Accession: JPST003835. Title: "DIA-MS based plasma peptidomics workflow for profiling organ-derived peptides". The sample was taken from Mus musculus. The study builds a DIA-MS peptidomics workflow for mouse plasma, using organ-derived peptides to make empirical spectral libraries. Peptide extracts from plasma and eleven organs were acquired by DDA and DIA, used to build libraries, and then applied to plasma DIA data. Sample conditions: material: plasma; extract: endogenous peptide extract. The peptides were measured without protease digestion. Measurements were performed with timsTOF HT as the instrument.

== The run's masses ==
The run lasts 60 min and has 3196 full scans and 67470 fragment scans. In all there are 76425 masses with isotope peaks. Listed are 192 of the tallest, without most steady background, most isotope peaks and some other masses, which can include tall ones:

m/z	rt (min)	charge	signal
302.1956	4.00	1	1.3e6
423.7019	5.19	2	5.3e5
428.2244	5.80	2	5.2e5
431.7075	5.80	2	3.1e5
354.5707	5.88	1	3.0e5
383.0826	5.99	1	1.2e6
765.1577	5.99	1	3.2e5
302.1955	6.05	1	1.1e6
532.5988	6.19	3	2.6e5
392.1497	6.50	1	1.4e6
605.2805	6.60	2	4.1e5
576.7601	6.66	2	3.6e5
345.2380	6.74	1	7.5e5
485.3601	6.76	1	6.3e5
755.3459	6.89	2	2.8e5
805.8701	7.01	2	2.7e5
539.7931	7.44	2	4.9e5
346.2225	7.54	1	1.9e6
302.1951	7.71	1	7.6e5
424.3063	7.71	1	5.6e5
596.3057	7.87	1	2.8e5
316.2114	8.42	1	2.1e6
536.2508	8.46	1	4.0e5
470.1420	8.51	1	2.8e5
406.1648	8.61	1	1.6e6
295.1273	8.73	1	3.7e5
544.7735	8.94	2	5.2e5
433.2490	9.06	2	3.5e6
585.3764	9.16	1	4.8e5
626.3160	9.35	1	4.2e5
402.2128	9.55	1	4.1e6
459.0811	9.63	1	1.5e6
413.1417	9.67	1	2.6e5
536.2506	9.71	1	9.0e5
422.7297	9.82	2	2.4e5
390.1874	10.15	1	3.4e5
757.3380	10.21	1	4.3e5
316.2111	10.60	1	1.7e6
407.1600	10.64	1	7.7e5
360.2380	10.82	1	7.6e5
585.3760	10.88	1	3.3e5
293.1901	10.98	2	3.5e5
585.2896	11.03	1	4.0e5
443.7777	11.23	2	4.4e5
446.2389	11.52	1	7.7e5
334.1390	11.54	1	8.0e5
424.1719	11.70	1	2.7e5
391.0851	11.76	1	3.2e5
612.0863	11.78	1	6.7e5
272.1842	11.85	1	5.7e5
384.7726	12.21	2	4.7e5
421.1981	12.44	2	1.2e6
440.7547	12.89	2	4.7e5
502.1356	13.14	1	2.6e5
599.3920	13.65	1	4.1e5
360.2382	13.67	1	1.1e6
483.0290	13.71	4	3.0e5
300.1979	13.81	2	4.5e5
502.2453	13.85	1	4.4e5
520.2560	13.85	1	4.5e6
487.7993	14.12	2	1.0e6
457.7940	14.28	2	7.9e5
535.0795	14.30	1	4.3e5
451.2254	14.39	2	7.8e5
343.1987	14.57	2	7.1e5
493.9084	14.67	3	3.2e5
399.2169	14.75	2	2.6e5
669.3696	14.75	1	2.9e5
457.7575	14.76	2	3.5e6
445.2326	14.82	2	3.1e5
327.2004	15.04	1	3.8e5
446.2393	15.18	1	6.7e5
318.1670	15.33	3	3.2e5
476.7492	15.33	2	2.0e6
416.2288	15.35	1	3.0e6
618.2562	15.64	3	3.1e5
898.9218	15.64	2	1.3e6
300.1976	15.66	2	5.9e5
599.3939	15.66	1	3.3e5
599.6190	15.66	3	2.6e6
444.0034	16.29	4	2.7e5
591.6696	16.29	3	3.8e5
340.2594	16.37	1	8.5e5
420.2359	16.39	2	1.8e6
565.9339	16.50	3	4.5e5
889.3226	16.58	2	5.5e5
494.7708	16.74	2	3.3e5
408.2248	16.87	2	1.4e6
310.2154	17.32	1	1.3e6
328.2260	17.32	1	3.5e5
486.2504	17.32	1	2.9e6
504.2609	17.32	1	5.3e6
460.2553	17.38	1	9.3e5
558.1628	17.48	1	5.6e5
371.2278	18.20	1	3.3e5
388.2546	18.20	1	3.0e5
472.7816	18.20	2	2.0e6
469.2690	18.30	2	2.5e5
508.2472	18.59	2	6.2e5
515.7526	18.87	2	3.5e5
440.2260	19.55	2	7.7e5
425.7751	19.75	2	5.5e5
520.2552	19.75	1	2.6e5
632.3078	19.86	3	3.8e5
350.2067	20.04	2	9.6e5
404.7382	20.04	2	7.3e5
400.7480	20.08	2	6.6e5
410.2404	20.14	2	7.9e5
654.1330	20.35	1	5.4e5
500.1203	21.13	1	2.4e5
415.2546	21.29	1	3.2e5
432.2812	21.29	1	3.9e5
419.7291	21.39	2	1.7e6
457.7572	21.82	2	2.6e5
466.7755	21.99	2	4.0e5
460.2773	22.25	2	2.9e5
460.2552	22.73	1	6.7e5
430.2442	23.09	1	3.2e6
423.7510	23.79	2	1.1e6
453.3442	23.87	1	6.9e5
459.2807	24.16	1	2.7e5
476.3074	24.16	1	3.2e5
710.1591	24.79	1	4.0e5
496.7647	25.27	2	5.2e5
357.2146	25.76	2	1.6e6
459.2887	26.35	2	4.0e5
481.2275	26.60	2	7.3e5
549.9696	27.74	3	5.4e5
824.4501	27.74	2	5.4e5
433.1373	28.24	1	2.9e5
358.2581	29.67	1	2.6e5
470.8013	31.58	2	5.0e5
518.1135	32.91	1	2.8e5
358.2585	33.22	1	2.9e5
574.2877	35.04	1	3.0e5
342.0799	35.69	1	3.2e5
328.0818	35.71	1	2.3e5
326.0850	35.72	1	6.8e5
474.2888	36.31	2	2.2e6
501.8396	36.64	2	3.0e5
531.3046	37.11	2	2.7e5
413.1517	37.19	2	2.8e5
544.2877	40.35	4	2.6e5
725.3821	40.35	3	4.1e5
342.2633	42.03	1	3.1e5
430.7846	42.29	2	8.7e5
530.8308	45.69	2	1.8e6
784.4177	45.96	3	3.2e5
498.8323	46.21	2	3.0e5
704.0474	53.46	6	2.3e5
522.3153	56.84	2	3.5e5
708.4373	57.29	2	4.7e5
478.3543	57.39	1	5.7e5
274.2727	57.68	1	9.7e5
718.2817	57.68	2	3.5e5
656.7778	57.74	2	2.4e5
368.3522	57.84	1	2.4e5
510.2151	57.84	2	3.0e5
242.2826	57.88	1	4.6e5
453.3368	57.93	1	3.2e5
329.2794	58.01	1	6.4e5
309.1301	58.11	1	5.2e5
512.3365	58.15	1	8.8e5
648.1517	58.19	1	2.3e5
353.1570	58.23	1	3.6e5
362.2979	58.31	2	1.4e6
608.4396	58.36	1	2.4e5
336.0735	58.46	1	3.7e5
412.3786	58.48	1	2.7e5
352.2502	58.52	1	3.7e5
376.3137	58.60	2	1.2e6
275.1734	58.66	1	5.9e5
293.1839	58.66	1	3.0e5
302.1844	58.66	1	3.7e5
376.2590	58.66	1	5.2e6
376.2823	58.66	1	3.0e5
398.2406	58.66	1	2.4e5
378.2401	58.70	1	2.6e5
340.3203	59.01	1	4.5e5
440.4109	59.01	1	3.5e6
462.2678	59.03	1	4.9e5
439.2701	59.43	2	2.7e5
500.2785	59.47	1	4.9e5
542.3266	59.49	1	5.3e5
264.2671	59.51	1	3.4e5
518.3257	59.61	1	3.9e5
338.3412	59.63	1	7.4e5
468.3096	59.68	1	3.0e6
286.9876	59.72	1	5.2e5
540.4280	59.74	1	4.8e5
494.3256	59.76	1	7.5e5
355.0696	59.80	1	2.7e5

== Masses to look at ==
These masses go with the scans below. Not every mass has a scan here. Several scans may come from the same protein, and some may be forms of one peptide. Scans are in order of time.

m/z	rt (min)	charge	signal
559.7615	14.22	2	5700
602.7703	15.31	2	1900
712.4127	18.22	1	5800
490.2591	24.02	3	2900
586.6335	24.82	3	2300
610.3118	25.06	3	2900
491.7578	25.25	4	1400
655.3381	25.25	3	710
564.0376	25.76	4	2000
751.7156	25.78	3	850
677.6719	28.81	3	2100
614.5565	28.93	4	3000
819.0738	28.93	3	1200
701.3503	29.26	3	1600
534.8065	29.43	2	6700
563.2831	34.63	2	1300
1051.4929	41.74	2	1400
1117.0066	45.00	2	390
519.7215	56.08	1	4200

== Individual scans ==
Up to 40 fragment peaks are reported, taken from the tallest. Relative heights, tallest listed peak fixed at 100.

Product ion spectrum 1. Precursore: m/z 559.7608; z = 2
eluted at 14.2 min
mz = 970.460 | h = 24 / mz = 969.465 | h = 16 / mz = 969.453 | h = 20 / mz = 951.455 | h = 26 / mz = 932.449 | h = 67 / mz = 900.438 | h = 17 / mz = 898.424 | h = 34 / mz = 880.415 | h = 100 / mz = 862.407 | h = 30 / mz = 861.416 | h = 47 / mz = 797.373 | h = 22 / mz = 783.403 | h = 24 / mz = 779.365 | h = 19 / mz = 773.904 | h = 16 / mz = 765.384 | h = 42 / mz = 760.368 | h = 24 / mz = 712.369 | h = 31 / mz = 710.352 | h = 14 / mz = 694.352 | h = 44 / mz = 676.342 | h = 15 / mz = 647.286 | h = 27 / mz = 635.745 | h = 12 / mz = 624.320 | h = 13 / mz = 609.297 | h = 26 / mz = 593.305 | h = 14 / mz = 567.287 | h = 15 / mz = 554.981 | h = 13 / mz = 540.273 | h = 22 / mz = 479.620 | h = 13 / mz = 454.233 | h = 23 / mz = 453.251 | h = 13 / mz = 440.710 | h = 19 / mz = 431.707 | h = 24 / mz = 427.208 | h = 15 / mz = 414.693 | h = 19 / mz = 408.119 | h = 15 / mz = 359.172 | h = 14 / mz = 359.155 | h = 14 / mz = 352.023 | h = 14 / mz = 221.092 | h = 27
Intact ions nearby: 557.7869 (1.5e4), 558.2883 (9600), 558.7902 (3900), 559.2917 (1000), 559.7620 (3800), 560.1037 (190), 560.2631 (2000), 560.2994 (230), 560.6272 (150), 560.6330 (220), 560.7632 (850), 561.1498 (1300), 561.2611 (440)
Plausible peptides:
  DAATLHTSTAM (very high)
Protein: Gelsolin (Gsn, P13020)
Peak assignments: 880.415 = b9-H2O; 932.449 = y9; 861.416 = y8; 898.424 = b9; 221.092 = y2; 647.286 = y6; 609.297 = b6; 951.455 = b10-H2O; 760.368 = y7; 454.233 = b5-H2O; 797.373 = b8; 779.365 = b8-H2O; 440.710 = b9-H2O^2+; 969.465 = b10; 710.352 = b7; 359.155 = b4

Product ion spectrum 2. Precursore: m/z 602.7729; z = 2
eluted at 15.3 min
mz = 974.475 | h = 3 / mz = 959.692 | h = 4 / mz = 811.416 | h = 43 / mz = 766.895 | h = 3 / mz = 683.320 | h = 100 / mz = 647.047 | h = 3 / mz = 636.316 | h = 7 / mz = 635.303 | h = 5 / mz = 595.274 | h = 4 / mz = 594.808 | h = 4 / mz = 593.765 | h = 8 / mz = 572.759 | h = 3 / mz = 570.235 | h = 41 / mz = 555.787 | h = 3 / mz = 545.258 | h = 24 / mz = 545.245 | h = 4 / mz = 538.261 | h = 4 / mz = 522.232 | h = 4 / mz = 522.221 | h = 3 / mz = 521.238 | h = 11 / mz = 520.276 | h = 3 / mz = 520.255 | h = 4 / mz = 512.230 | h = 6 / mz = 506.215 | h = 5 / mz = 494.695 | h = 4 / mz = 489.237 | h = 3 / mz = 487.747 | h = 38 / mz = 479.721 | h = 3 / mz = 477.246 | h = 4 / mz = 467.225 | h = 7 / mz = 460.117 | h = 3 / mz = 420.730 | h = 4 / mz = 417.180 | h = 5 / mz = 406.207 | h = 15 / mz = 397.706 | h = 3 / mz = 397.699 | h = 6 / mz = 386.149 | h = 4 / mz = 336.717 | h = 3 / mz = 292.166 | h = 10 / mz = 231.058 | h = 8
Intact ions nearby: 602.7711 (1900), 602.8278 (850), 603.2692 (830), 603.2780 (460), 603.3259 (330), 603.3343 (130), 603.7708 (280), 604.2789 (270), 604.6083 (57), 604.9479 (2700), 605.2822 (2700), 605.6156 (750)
Plausible peptides:
  DDYKLCERY (very high)
Protein: Matrix Gla protein (Mgp, P19788)
Peak assignments: 683.320 = y5; 811.416 = y6; 570.235 = y4; 487.747 = y7^2+; 545.258 = y8^2+; 406.207 = y6^2+; 292.166 = YK internal; 593.765 = p-H2O^2+; 231.058 = b2; 467.225 = y3; 397.699 = y6-NH3^2+; 512.230 = b8^2+; 635.303 = b5; 974.475 = y7; 522.221 = b4; 520.276 = DYKL internal

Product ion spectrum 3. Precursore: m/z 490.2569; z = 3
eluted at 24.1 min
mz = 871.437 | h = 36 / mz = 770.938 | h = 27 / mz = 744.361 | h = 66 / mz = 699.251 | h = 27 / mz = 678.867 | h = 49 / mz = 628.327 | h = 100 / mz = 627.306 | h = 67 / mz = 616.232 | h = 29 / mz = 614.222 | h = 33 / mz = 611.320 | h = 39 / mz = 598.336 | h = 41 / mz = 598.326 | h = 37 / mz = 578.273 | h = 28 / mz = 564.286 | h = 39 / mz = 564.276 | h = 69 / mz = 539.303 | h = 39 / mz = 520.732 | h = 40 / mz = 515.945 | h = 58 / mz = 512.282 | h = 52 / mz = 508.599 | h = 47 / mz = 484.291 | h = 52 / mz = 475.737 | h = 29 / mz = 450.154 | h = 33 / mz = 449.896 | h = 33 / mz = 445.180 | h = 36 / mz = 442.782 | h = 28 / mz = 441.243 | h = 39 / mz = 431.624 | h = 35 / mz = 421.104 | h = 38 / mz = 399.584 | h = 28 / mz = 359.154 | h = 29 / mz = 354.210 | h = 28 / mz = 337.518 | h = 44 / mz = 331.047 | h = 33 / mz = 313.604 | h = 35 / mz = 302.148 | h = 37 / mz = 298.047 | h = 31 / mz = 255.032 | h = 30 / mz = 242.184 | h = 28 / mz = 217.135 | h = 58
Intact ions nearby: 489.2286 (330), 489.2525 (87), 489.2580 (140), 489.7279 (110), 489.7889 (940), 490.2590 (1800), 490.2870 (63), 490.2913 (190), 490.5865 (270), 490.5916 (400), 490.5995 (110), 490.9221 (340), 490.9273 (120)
Plausible peptides:
  NVERVPFDAATLH (high)
Protein: Gelsolin (Gsn, P13020)
Peak assignments: 628.327 = y11^2+; 627.306 = y6; 512.282 = y5; 441.243 = y4; 598.326 = b5; 871.437 = y8; 359.154 = DAAT internal

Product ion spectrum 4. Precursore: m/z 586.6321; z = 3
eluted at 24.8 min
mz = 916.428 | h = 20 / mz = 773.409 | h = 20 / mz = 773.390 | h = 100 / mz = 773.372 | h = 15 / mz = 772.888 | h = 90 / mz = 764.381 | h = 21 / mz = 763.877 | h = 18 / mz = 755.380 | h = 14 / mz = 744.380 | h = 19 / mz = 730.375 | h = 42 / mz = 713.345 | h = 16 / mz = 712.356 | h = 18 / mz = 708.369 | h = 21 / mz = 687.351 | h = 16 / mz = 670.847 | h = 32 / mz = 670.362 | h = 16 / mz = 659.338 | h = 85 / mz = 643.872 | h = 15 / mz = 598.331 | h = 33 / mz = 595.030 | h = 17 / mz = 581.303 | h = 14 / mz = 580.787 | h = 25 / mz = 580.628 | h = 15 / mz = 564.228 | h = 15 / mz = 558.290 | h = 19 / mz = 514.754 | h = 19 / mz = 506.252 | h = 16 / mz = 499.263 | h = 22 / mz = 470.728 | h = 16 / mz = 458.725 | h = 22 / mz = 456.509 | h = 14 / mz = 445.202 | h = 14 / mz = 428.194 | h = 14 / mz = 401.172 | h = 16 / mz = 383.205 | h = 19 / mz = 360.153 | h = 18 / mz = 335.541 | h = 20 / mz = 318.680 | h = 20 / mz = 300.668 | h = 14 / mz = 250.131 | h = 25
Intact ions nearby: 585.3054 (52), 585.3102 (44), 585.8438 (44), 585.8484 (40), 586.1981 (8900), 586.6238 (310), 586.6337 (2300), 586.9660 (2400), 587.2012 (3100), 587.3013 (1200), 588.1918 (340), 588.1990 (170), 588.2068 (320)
Compared with scan 3, this peptide measures about 289.13 Da heavier. Shared peaks include scan 3's b5. Moved by the same mass, divided by the ion's charge: that scan's y4 to 730.375 (y7 here), y6 to 916.428 (y9 here), y11^2+ to 772.888 (y14^2+ here).
Plausible peptides:
  NVERVPFDAATLHTST (very high)
Protein: Gelsolin (Gsn, P13020)
Peak assignments: 773.390 = y14^2+ isotope; 772.888 = y14^2+; 659.338 = y6; 730.375 = y7; 598.331 = b5; 580.787 = y11^2+; 250.131 = b4^2+; 499.263 = b4; 458.725 = y9^2+; 764.381 = y14-NH3^2+; 708.369 = y13^2+; 916.428 = y9; 514.754 = b9^2+; 558.290 = y5; 360.153 = PFD internal; 712.356 = y7-H2O; 763.877 = y14-H2O^2+; 470.728 = b8-NH3^2+; 506.252 = b9-NH3^2+; 580.628 = p-H2O^3+; 581.303 = b5-NH3; 445.202 = y4

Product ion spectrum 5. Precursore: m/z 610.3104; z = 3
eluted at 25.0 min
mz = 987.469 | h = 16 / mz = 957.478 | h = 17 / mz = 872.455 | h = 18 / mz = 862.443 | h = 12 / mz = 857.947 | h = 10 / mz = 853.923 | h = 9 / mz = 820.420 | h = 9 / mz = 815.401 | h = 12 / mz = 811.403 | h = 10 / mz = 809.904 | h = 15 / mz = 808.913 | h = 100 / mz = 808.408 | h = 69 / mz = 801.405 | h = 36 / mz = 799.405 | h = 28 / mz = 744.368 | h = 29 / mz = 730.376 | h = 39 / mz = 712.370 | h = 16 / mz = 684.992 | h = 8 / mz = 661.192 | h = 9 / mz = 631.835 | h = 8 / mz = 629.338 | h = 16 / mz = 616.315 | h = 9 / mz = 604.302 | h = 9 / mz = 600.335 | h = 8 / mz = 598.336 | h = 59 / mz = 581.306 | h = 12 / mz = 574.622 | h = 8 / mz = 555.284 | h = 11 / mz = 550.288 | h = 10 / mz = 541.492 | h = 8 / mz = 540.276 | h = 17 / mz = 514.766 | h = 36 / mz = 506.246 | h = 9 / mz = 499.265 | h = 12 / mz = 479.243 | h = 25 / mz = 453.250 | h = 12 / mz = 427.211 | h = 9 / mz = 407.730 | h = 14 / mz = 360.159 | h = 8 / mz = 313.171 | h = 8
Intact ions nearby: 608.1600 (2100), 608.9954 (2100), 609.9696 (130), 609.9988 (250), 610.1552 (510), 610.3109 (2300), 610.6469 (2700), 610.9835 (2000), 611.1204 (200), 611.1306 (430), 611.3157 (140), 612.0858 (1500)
Against scan 4, this peptide measures about 71.03 Da heavier. The peaks in common include that scan's b4, b5 and b9^2+. Shifted by that mass, divided by the ion's charge: scan 4's y5 to 629.338 (y6 here), y6 to 730.376 (y7 here), y7 to 801.405 (y8 here), y9 to 987.469 (y10 here), y14^2+ to 808.408 (y15^2+ here).
Plausible peptides:
  NVERVPFDAATLHTSTA (very high)
Protein: Gelsolin (Gsn, P13020)
Peak assignments: 808.913 = y15^2+ isotope; 808.408 = y15^2+; 598.336 = b5; 730.376 = y7; 801.405 = y8; 514.766 = b9^2+; 799.405 = y15-H2O^2+; 479.243 = b8^2+; 872.455 = y9; 957.478 = b8; 629.338 = y6; 712.370 = y7-H2O; 987.469 = y10; 453.250 = TLHT internal; 499.265 = b4; 581.306 = b5-NH3; 811.403 = b15-NH3^2+; 857.947 = y16^2+; 550.288 = b10^2+; 604.302 = p-H2O^3+; 506.246 = b9-NH3^2+; 360.159 = PFD internal

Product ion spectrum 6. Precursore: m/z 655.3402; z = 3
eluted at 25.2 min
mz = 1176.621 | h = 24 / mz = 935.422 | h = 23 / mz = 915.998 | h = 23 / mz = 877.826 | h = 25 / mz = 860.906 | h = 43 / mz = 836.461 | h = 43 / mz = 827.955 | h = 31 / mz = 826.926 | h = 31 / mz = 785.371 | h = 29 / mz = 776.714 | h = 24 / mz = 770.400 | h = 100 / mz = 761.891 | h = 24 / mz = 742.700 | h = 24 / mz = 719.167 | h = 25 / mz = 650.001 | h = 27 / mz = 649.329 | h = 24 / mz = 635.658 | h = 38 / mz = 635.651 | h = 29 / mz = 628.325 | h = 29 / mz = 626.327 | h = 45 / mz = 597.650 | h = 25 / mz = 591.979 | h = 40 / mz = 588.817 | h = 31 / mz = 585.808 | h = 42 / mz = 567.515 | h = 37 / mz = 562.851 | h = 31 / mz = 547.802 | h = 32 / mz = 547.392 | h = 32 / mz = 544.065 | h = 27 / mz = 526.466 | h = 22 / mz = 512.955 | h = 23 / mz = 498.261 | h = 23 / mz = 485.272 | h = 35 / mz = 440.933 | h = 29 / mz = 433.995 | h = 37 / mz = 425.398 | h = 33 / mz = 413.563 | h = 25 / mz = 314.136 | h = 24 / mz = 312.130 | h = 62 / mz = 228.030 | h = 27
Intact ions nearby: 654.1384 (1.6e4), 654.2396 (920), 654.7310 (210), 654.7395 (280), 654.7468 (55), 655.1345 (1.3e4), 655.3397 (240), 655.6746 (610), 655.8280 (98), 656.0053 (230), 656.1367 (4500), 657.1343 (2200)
Plausible peptides:
  SSHIANVERVPFDAATLH (low)
Protein: Gelsolin (Gsn, P13020), if the peptide is right
Peak assignments: 770.400 = y14^2+; 312.130 = b3; 626.327 = y17^3+; 826.926 = y15^2+; 628.325 = y11^2+; 761.891 = y14-NH3^2+; 649.329 = p-H2O^3+

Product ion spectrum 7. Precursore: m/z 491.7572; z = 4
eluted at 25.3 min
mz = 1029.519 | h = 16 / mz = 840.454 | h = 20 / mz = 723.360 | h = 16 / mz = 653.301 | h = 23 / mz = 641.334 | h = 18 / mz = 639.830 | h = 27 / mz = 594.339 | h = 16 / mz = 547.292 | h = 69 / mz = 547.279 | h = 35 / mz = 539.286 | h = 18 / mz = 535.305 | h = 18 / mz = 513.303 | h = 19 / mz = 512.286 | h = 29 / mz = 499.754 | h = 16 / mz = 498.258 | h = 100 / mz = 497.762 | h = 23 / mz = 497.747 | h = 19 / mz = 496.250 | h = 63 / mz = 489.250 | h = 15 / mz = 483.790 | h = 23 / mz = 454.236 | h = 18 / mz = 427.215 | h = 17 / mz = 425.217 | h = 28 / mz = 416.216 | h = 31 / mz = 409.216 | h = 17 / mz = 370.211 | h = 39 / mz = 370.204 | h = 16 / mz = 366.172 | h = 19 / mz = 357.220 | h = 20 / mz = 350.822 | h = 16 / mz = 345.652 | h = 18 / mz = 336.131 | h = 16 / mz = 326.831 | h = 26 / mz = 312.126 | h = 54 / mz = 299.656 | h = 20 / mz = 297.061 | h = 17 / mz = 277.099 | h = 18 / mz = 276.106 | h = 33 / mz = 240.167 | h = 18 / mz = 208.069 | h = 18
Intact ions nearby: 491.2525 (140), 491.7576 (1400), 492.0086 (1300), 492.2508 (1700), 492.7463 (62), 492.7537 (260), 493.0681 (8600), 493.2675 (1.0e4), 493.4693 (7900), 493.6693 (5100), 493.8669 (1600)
Plausible peptides:
  SSHIANVERVPFDAATLH (high)
Protein: Gelsolin (Gsn, P13020)
Peak assignments: 547.292 = b10^2+; 496.250 = b5; 312.126 = b3; 370.211 = y3; 512.286 = y5; 425.217 = b4; 497.762 = b9^2+; 427.215 = y8-H2O^2+; 489.250 = b9-NH3^2+

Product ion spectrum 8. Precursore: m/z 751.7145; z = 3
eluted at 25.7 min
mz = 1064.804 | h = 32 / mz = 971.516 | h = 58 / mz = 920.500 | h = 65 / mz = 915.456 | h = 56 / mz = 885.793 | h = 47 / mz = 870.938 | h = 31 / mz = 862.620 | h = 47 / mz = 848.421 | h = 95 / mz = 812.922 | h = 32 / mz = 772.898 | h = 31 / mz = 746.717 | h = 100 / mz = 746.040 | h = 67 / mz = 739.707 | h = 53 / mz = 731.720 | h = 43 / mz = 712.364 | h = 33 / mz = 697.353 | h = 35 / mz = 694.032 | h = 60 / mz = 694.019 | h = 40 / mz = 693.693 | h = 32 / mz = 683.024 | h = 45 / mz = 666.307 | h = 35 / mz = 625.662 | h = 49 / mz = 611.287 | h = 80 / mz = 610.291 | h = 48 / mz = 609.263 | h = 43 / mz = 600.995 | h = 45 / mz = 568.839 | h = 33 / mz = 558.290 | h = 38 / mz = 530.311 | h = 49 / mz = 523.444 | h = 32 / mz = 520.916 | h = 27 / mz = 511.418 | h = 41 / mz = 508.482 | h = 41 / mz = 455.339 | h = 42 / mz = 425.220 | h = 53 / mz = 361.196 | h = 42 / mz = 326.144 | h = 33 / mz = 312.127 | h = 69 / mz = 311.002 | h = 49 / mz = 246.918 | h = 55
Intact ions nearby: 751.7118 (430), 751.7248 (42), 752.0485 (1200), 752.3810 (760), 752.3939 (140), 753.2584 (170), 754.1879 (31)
Plausible peptides:
  SSHIANVERVPFDAATLHTST (high)
Protein: Gelsolin (Gsn, P13020)
Peak assignments: 848.421 = b16^2+; 312.127 = b3; 746.040 = p-NH3^3+; 694.032 = y19^3+ isotope; 971.516 = y18^2+; 425.220 = b4; 610.291 = b6; 558.290 = y5; 326.144 = HTS internal; 712.364 = y7-H2O; 693.693 = y19^3+; 772.898 = y14^2+; 870.938 = y16-NH3^2+

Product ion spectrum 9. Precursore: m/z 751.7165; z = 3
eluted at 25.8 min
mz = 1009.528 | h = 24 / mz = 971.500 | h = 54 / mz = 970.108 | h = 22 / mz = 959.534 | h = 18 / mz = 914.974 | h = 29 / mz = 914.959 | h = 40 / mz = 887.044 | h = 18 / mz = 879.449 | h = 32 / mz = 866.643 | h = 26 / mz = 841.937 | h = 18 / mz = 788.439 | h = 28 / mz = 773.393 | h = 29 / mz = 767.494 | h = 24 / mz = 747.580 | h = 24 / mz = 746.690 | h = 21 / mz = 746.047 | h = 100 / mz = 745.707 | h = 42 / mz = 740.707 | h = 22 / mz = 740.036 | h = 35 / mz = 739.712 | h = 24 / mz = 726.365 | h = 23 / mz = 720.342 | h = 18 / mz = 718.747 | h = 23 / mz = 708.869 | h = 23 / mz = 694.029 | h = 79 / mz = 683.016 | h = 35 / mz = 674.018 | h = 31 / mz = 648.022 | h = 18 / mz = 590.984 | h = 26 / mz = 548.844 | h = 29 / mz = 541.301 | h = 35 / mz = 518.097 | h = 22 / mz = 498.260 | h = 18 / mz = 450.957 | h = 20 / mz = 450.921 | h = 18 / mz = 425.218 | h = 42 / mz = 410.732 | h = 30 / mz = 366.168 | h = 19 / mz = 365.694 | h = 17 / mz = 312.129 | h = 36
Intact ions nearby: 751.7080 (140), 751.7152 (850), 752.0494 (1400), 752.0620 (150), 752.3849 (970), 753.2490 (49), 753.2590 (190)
Same precursor as scan 8 and at about the same time. Recurring here: scan 8's b3, b4 and y18^2+.
Plausible peptides:
  SSHIANVERVPFDAATLHTST (low)
Protein: Gelsolin (Gsn, P13020), if the peptide is right
Peak assignments: 746.047 = p-NH3^3+; 971.500 = y18^2+; 425.218 = b4; 745.707 = p-H2O^3+; 914.959 = y17^2+; 312.129 = b3; 879.449 = y16^2+; 365.694 = y7^2+

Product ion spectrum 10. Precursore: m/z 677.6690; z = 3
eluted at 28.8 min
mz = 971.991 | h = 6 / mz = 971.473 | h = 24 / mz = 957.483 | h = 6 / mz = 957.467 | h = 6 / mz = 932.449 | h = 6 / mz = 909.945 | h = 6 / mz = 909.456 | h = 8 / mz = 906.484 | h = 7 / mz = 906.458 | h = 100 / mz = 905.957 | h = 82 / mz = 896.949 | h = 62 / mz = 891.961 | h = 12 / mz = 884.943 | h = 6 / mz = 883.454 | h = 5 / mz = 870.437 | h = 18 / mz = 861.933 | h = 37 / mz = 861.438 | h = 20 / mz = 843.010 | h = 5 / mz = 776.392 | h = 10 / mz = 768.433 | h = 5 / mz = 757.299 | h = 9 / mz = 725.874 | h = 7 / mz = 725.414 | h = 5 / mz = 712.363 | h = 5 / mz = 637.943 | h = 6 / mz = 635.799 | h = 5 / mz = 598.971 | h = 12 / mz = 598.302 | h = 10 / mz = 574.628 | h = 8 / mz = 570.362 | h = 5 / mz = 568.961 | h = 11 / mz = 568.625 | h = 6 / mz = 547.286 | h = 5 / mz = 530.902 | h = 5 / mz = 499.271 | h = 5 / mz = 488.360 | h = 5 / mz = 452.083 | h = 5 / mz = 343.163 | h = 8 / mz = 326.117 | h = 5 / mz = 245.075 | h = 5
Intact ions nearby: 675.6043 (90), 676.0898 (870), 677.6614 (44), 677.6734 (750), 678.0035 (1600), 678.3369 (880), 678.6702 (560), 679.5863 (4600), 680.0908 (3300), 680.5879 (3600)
Compared with scan 5, the neutral mass is about 202.08 Da heavier. Shared peaks include scan 5's b4 and b8. Moved by the same mass, divided by the ion's charge: scan 5's y7 to 932.449 (y9 here), y15^2+ to 909.456 (y17^2+ here).
Plausible peptides:
  NVERVPFDAATLHTSTAMA (very high)
Protein: Gelsolin (Gsn, P13020)
Peak assignments: 906.458 = b17^2+ isotope; 905.957 = b17^2+; 896.949 = b17-H2O^2+; 861.933 = b16-NH3^2+; 971.473 = b18^2+; 861.438 = b16-H2O^2+; 870.437 = b16^2+; 776.392 = b14^2+; 343.163 = b3; 909.456 = y17^2+; 725.874 = b13^2+; 957.483 = b8; 932.449 = y9; 499.271 = b4

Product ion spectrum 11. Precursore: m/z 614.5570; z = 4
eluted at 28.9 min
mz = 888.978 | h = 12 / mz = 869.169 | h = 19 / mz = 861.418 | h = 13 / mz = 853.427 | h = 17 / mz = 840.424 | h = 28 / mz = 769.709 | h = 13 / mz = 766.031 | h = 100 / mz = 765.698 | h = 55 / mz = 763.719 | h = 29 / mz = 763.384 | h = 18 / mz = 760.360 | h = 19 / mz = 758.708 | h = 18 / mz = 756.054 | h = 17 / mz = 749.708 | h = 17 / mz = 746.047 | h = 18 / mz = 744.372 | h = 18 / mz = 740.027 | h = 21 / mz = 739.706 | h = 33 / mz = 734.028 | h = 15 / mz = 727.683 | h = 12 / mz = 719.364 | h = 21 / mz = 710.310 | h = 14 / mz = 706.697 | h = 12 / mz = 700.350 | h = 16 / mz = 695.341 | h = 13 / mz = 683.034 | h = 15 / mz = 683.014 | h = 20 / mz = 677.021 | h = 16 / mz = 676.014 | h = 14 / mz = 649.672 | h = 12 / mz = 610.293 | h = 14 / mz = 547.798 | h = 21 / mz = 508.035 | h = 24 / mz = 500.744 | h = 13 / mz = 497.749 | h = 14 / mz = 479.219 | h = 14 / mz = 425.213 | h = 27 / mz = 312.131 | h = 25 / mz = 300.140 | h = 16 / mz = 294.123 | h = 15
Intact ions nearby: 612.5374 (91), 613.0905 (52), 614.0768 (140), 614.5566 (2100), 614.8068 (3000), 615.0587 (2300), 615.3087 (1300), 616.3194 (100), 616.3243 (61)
Compared with scan 8, this peptide measures about 202.08 Da heavier. Shared peaks include scan 8's b3, b4 and b6. Moved by the same mass: that scan's y5 to 760.360 (y7 here).
Plausible peptides:
  SSHIANVERVPFDAATLHTSTAM (high)
Protein: Gelsolin (Gsn, P13020)
Peak assignments: 425.213 = b4; 312.131 = b3; 683.014 = b19^3+; 760.360 = y7; 294.123 = b3-H2O; 610.293 = b6; 497.749 = b9^2+; 861.418 = y8

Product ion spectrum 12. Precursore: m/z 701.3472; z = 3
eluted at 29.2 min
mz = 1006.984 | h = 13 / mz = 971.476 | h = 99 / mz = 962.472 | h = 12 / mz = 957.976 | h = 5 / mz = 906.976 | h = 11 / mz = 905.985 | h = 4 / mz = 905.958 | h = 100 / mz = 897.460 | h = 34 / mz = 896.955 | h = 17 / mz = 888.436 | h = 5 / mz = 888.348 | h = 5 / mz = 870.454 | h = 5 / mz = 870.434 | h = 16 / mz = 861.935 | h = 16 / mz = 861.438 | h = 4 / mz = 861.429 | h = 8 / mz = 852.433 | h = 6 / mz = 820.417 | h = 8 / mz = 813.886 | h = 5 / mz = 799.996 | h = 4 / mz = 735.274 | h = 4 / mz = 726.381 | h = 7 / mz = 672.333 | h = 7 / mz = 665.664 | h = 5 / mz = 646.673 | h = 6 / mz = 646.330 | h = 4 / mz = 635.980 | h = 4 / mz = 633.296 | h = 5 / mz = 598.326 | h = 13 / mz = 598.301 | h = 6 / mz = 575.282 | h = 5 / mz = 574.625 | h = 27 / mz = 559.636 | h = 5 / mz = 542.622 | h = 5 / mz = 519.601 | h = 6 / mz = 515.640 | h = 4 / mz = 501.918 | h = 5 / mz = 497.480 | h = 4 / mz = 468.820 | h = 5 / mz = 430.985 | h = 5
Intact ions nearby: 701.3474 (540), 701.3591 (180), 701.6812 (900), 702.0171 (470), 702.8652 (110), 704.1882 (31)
Relative to scan 10, the neutral mass is about 71.03 Da heavier. The peaks in common include scan 10's b16^2+, b17^2+ and b18^2+.
Plausible peptides:
  NVERVPFDAATLHTSTAMAA (high)
Protein: Gelsolin (Gsn, P13020)
Peak assignments: 905.958 = b17^2+; 971.476 = b18^2+; 897.460 = b17-NH3^2+; 896.955 = b17-H2O^2+; 861.935 = b16-NH3^2+; 870.434 = b16^2+; 598.326 = b5; 1006.984 = b19^2+; 962.472 = b18-H2O^2+; 861.438 = b16-H2O^2+

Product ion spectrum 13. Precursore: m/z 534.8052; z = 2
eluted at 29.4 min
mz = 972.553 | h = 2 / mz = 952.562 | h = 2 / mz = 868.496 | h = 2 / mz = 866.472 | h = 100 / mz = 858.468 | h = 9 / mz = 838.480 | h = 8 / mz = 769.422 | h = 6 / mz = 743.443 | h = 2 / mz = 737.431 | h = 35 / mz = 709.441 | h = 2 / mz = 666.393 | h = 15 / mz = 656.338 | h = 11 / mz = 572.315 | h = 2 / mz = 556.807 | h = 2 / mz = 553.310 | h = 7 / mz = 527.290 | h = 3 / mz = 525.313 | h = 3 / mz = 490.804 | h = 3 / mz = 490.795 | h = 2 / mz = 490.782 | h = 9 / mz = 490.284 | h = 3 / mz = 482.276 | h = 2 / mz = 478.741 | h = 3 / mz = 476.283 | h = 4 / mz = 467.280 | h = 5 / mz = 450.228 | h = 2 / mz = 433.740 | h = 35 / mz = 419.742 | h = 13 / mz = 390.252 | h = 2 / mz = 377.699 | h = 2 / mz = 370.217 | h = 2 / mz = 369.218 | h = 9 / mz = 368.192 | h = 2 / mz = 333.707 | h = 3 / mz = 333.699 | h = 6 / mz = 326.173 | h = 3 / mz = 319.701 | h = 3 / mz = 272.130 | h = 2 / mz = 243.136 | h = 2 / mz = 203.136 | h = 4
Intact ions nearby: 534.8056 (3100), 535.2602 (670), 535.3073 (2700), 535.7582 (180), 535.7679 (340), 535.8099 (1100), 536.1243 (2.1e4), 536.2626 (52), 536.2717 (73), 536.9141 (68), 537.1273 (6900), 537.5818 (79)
Plausible peptides:
  PLDRALAELA (very high)
Protein: Gelsolin (Gsn, P13020)
Peak assignments: 866.472 = b8; 433.740 = b8^2+; 737.431 = b7; 666.393 = b6; 369.218 = b7^2+; 858.468 = y8; 838.480 = a8; 553.310 = b5; 333.699 = b6^2+; 203.136 = y2; 490.284 = b9^2+; 326.173 = b3; 525.313 = a5; 243.136 = EL internal; 743.443 = y7; 482.276 = b4

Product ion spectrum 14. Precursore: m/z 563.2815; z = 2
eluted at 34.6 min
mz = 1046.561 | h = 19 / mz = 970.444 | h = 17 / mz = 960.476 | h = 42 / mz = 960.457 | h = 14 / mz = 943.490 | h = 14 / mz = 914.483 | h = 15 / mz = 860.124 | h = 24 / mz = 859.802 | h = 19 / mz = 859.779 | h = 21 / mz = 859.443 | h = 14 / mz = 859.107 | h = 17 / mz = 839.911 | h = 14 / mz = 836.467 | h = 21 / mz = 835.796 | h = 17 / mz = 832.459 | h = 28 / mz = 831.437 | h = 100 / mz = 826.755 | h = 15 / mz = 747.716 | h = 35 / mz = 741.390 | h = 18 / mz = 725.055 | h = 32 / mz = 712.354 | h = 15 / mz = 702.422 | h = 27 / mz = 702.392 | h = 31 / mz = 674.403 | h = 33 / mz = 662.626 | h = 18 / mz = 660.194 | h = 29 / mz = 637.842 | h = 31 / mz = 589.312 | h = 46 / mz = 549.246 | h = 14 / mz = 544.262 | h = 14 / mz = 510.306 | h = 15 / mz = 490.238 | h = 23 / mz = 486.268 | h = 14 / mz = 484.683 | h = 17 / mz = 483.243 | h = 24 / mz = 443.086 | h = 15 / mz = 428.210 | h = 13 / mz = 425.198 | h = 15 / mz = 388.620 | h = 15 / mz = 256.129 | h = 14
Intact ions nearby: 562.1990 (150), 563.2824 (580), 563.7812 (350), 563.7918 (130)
Plausible peptides:
  RGFEVIEEF (high)
Protein: Tight junction protein 2 (Tjp2, Q9Z0U1)
Peak assignments: 831.437 = b7; 589.312 = b5; 960.476 = b8; 702.392 = b6; 490.238 = b4

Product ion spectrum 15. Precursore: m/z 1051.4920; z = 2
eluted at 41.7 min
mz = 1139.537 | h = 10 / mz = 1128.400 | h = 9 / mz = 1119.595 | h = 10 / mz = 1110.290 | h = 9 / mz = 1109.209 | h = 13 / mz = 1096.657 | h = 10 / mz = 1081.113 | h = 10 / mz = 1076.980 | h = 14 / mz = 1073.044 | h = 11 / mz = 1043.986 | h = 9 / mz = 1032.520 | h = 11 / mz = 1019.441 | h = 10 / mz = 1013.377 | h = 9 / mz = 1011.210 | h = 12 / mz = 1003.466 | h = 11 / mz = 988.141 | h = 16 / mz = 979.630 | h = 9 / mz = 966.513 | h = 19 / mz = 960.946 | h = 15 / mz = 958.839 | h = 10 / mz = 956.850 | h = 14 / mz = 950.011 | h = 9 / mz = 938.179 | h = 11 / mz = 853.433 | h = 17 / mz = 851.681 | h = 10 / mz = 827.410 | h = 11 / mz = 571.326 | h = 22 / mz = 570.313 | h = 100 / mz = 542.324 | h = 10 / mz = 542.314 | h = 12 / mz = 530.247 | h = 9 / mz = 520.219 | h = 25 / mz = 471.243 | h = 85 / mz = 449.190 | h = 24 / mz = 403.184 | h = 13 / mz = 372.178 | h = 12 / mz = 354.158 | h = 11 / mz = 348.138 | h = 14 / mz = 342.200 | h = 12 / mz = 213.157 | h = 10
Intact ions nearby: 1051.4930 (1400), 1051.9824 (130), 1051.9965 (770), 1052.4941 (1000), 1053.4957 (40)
Plausible peptides:
  VIEEVPGELMQEDLATDDV (very high)
Protein: Gelsolin (Gsn, P13020)
Peak assignments: 570.313 = b5; 471.243 = b4; 520.219 = y5; 449.190 = y4; 966.513 = b9; 853.433 = b8; 348.138 = y3; 372.178 = IEE internal; 342.200 = b3; 542.314 = a5; 213.157 = b2

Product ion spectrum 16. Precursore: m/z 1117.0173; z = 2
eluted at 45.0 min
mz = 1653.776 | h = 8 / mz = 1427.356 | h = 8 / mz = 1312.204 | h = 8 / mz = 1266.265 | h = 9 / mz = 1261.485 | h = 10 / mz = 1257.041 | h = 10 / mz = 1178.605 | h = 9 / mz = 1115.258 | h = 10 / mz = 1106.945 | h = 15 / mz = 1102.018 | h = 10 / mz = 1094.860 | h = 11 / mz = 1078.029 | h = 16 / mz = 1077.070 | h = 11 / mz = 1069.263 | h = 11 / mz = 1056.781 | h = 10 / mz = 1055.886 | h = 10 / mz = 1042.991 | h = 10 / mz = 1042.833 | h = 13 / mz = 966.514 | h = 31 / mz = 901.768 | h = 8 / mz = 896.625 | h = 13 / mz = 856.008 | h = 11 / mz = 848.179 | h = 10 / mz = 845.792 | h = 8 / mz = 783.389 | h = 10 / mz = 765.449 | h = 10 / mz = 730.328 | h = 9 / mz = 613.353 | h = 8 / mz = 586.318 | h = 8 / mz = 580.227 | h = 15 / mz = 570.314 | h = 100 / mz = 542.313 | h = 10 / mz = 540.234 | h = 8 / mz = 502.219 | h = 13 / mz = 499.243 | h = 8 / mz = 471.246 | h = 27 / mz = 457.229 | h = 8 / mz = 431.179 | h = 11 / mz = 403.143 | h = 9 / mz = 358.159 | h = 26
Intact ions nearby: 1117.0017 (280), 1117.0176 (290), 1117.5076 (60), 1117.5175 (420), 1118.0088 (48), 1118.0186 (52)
Relative to scan 15, the neutral mass is about 131.05 Da heavier. Recurring here: that scan's b4, b5 and b9. Shifted by that mass: scan 15's y4 to 580.227 (y5 here).
Plausible peptides:
  VIEEVPGELMQEDLATDDVM (low)
Protein: Gelsolin (Gsn, P13020), if the peptide is right
Peak assignments: 570.314 = b5; 966.514 = b9; 471.246 = b4; 358.159 = EEV internal; 580.227 = y5; 431.179 = TDDV internal; 403.143 = ATDD internal

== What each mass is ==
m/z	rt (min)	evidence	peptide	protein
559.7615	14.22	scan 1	DAATLHTSTAM	Gsn
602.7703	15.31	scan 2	DDYKLCERY	Mgp
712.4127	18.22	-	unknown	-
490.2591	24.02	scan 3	NVERVPFDAATLH	Gsn
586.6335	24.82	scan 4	NVERVPFDAATLHTST	Gsn
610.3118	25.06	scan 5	NVERVPFDAATLHTSTA	Gsn
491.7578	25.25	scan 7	SSHIANVERVPFDAATLH	Gsn
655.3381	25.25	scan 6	SSHIANVERVPFDAATLH (uncertain)	Gsn, if the peptide is right
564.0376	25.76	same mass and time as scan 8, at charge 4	SSHIANVERVPFDAATLHTST	Gsn
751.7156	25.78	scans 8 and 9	SSHIANVERVPFDAATLHTST	Gsn
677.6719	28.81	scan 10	NVERVPFDAATLHTSTAMA	Gsn
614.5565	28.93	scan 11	SSHIANVERVPFDAATLHTSTAM	Gsn
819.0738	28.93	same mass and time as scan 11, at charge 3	SSHIANVERVPFDAATLHTSTAM	Gsn
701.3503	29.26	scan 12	NVERVPFDAATLHTSTAMAA	Gsn
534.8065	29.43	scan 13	PLDRALAELA	Gsn
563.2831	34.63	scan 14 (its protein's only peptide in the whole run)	RGFEVIEEF	Tjp2 (rests on one peptide)
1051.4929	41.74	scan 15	VIEEVPGELMQEDLATDDV	Gsn
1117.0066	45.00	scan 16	VIEEVPGELMQEDLATDDVM (uncertain)	Gsn, if the peptide is right
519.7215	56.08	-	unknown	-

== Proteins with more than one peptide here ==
- Scans 1, 3, 4, 5, 7, 8, 10, 11, 12, 13 and 15: 11 peptides of Gelsolin (Gsn, P13020). These scans cover residues 409-433, 678-696 and 770-779 of its 780 residues. Scans 6, 9 and 16 may belong here too.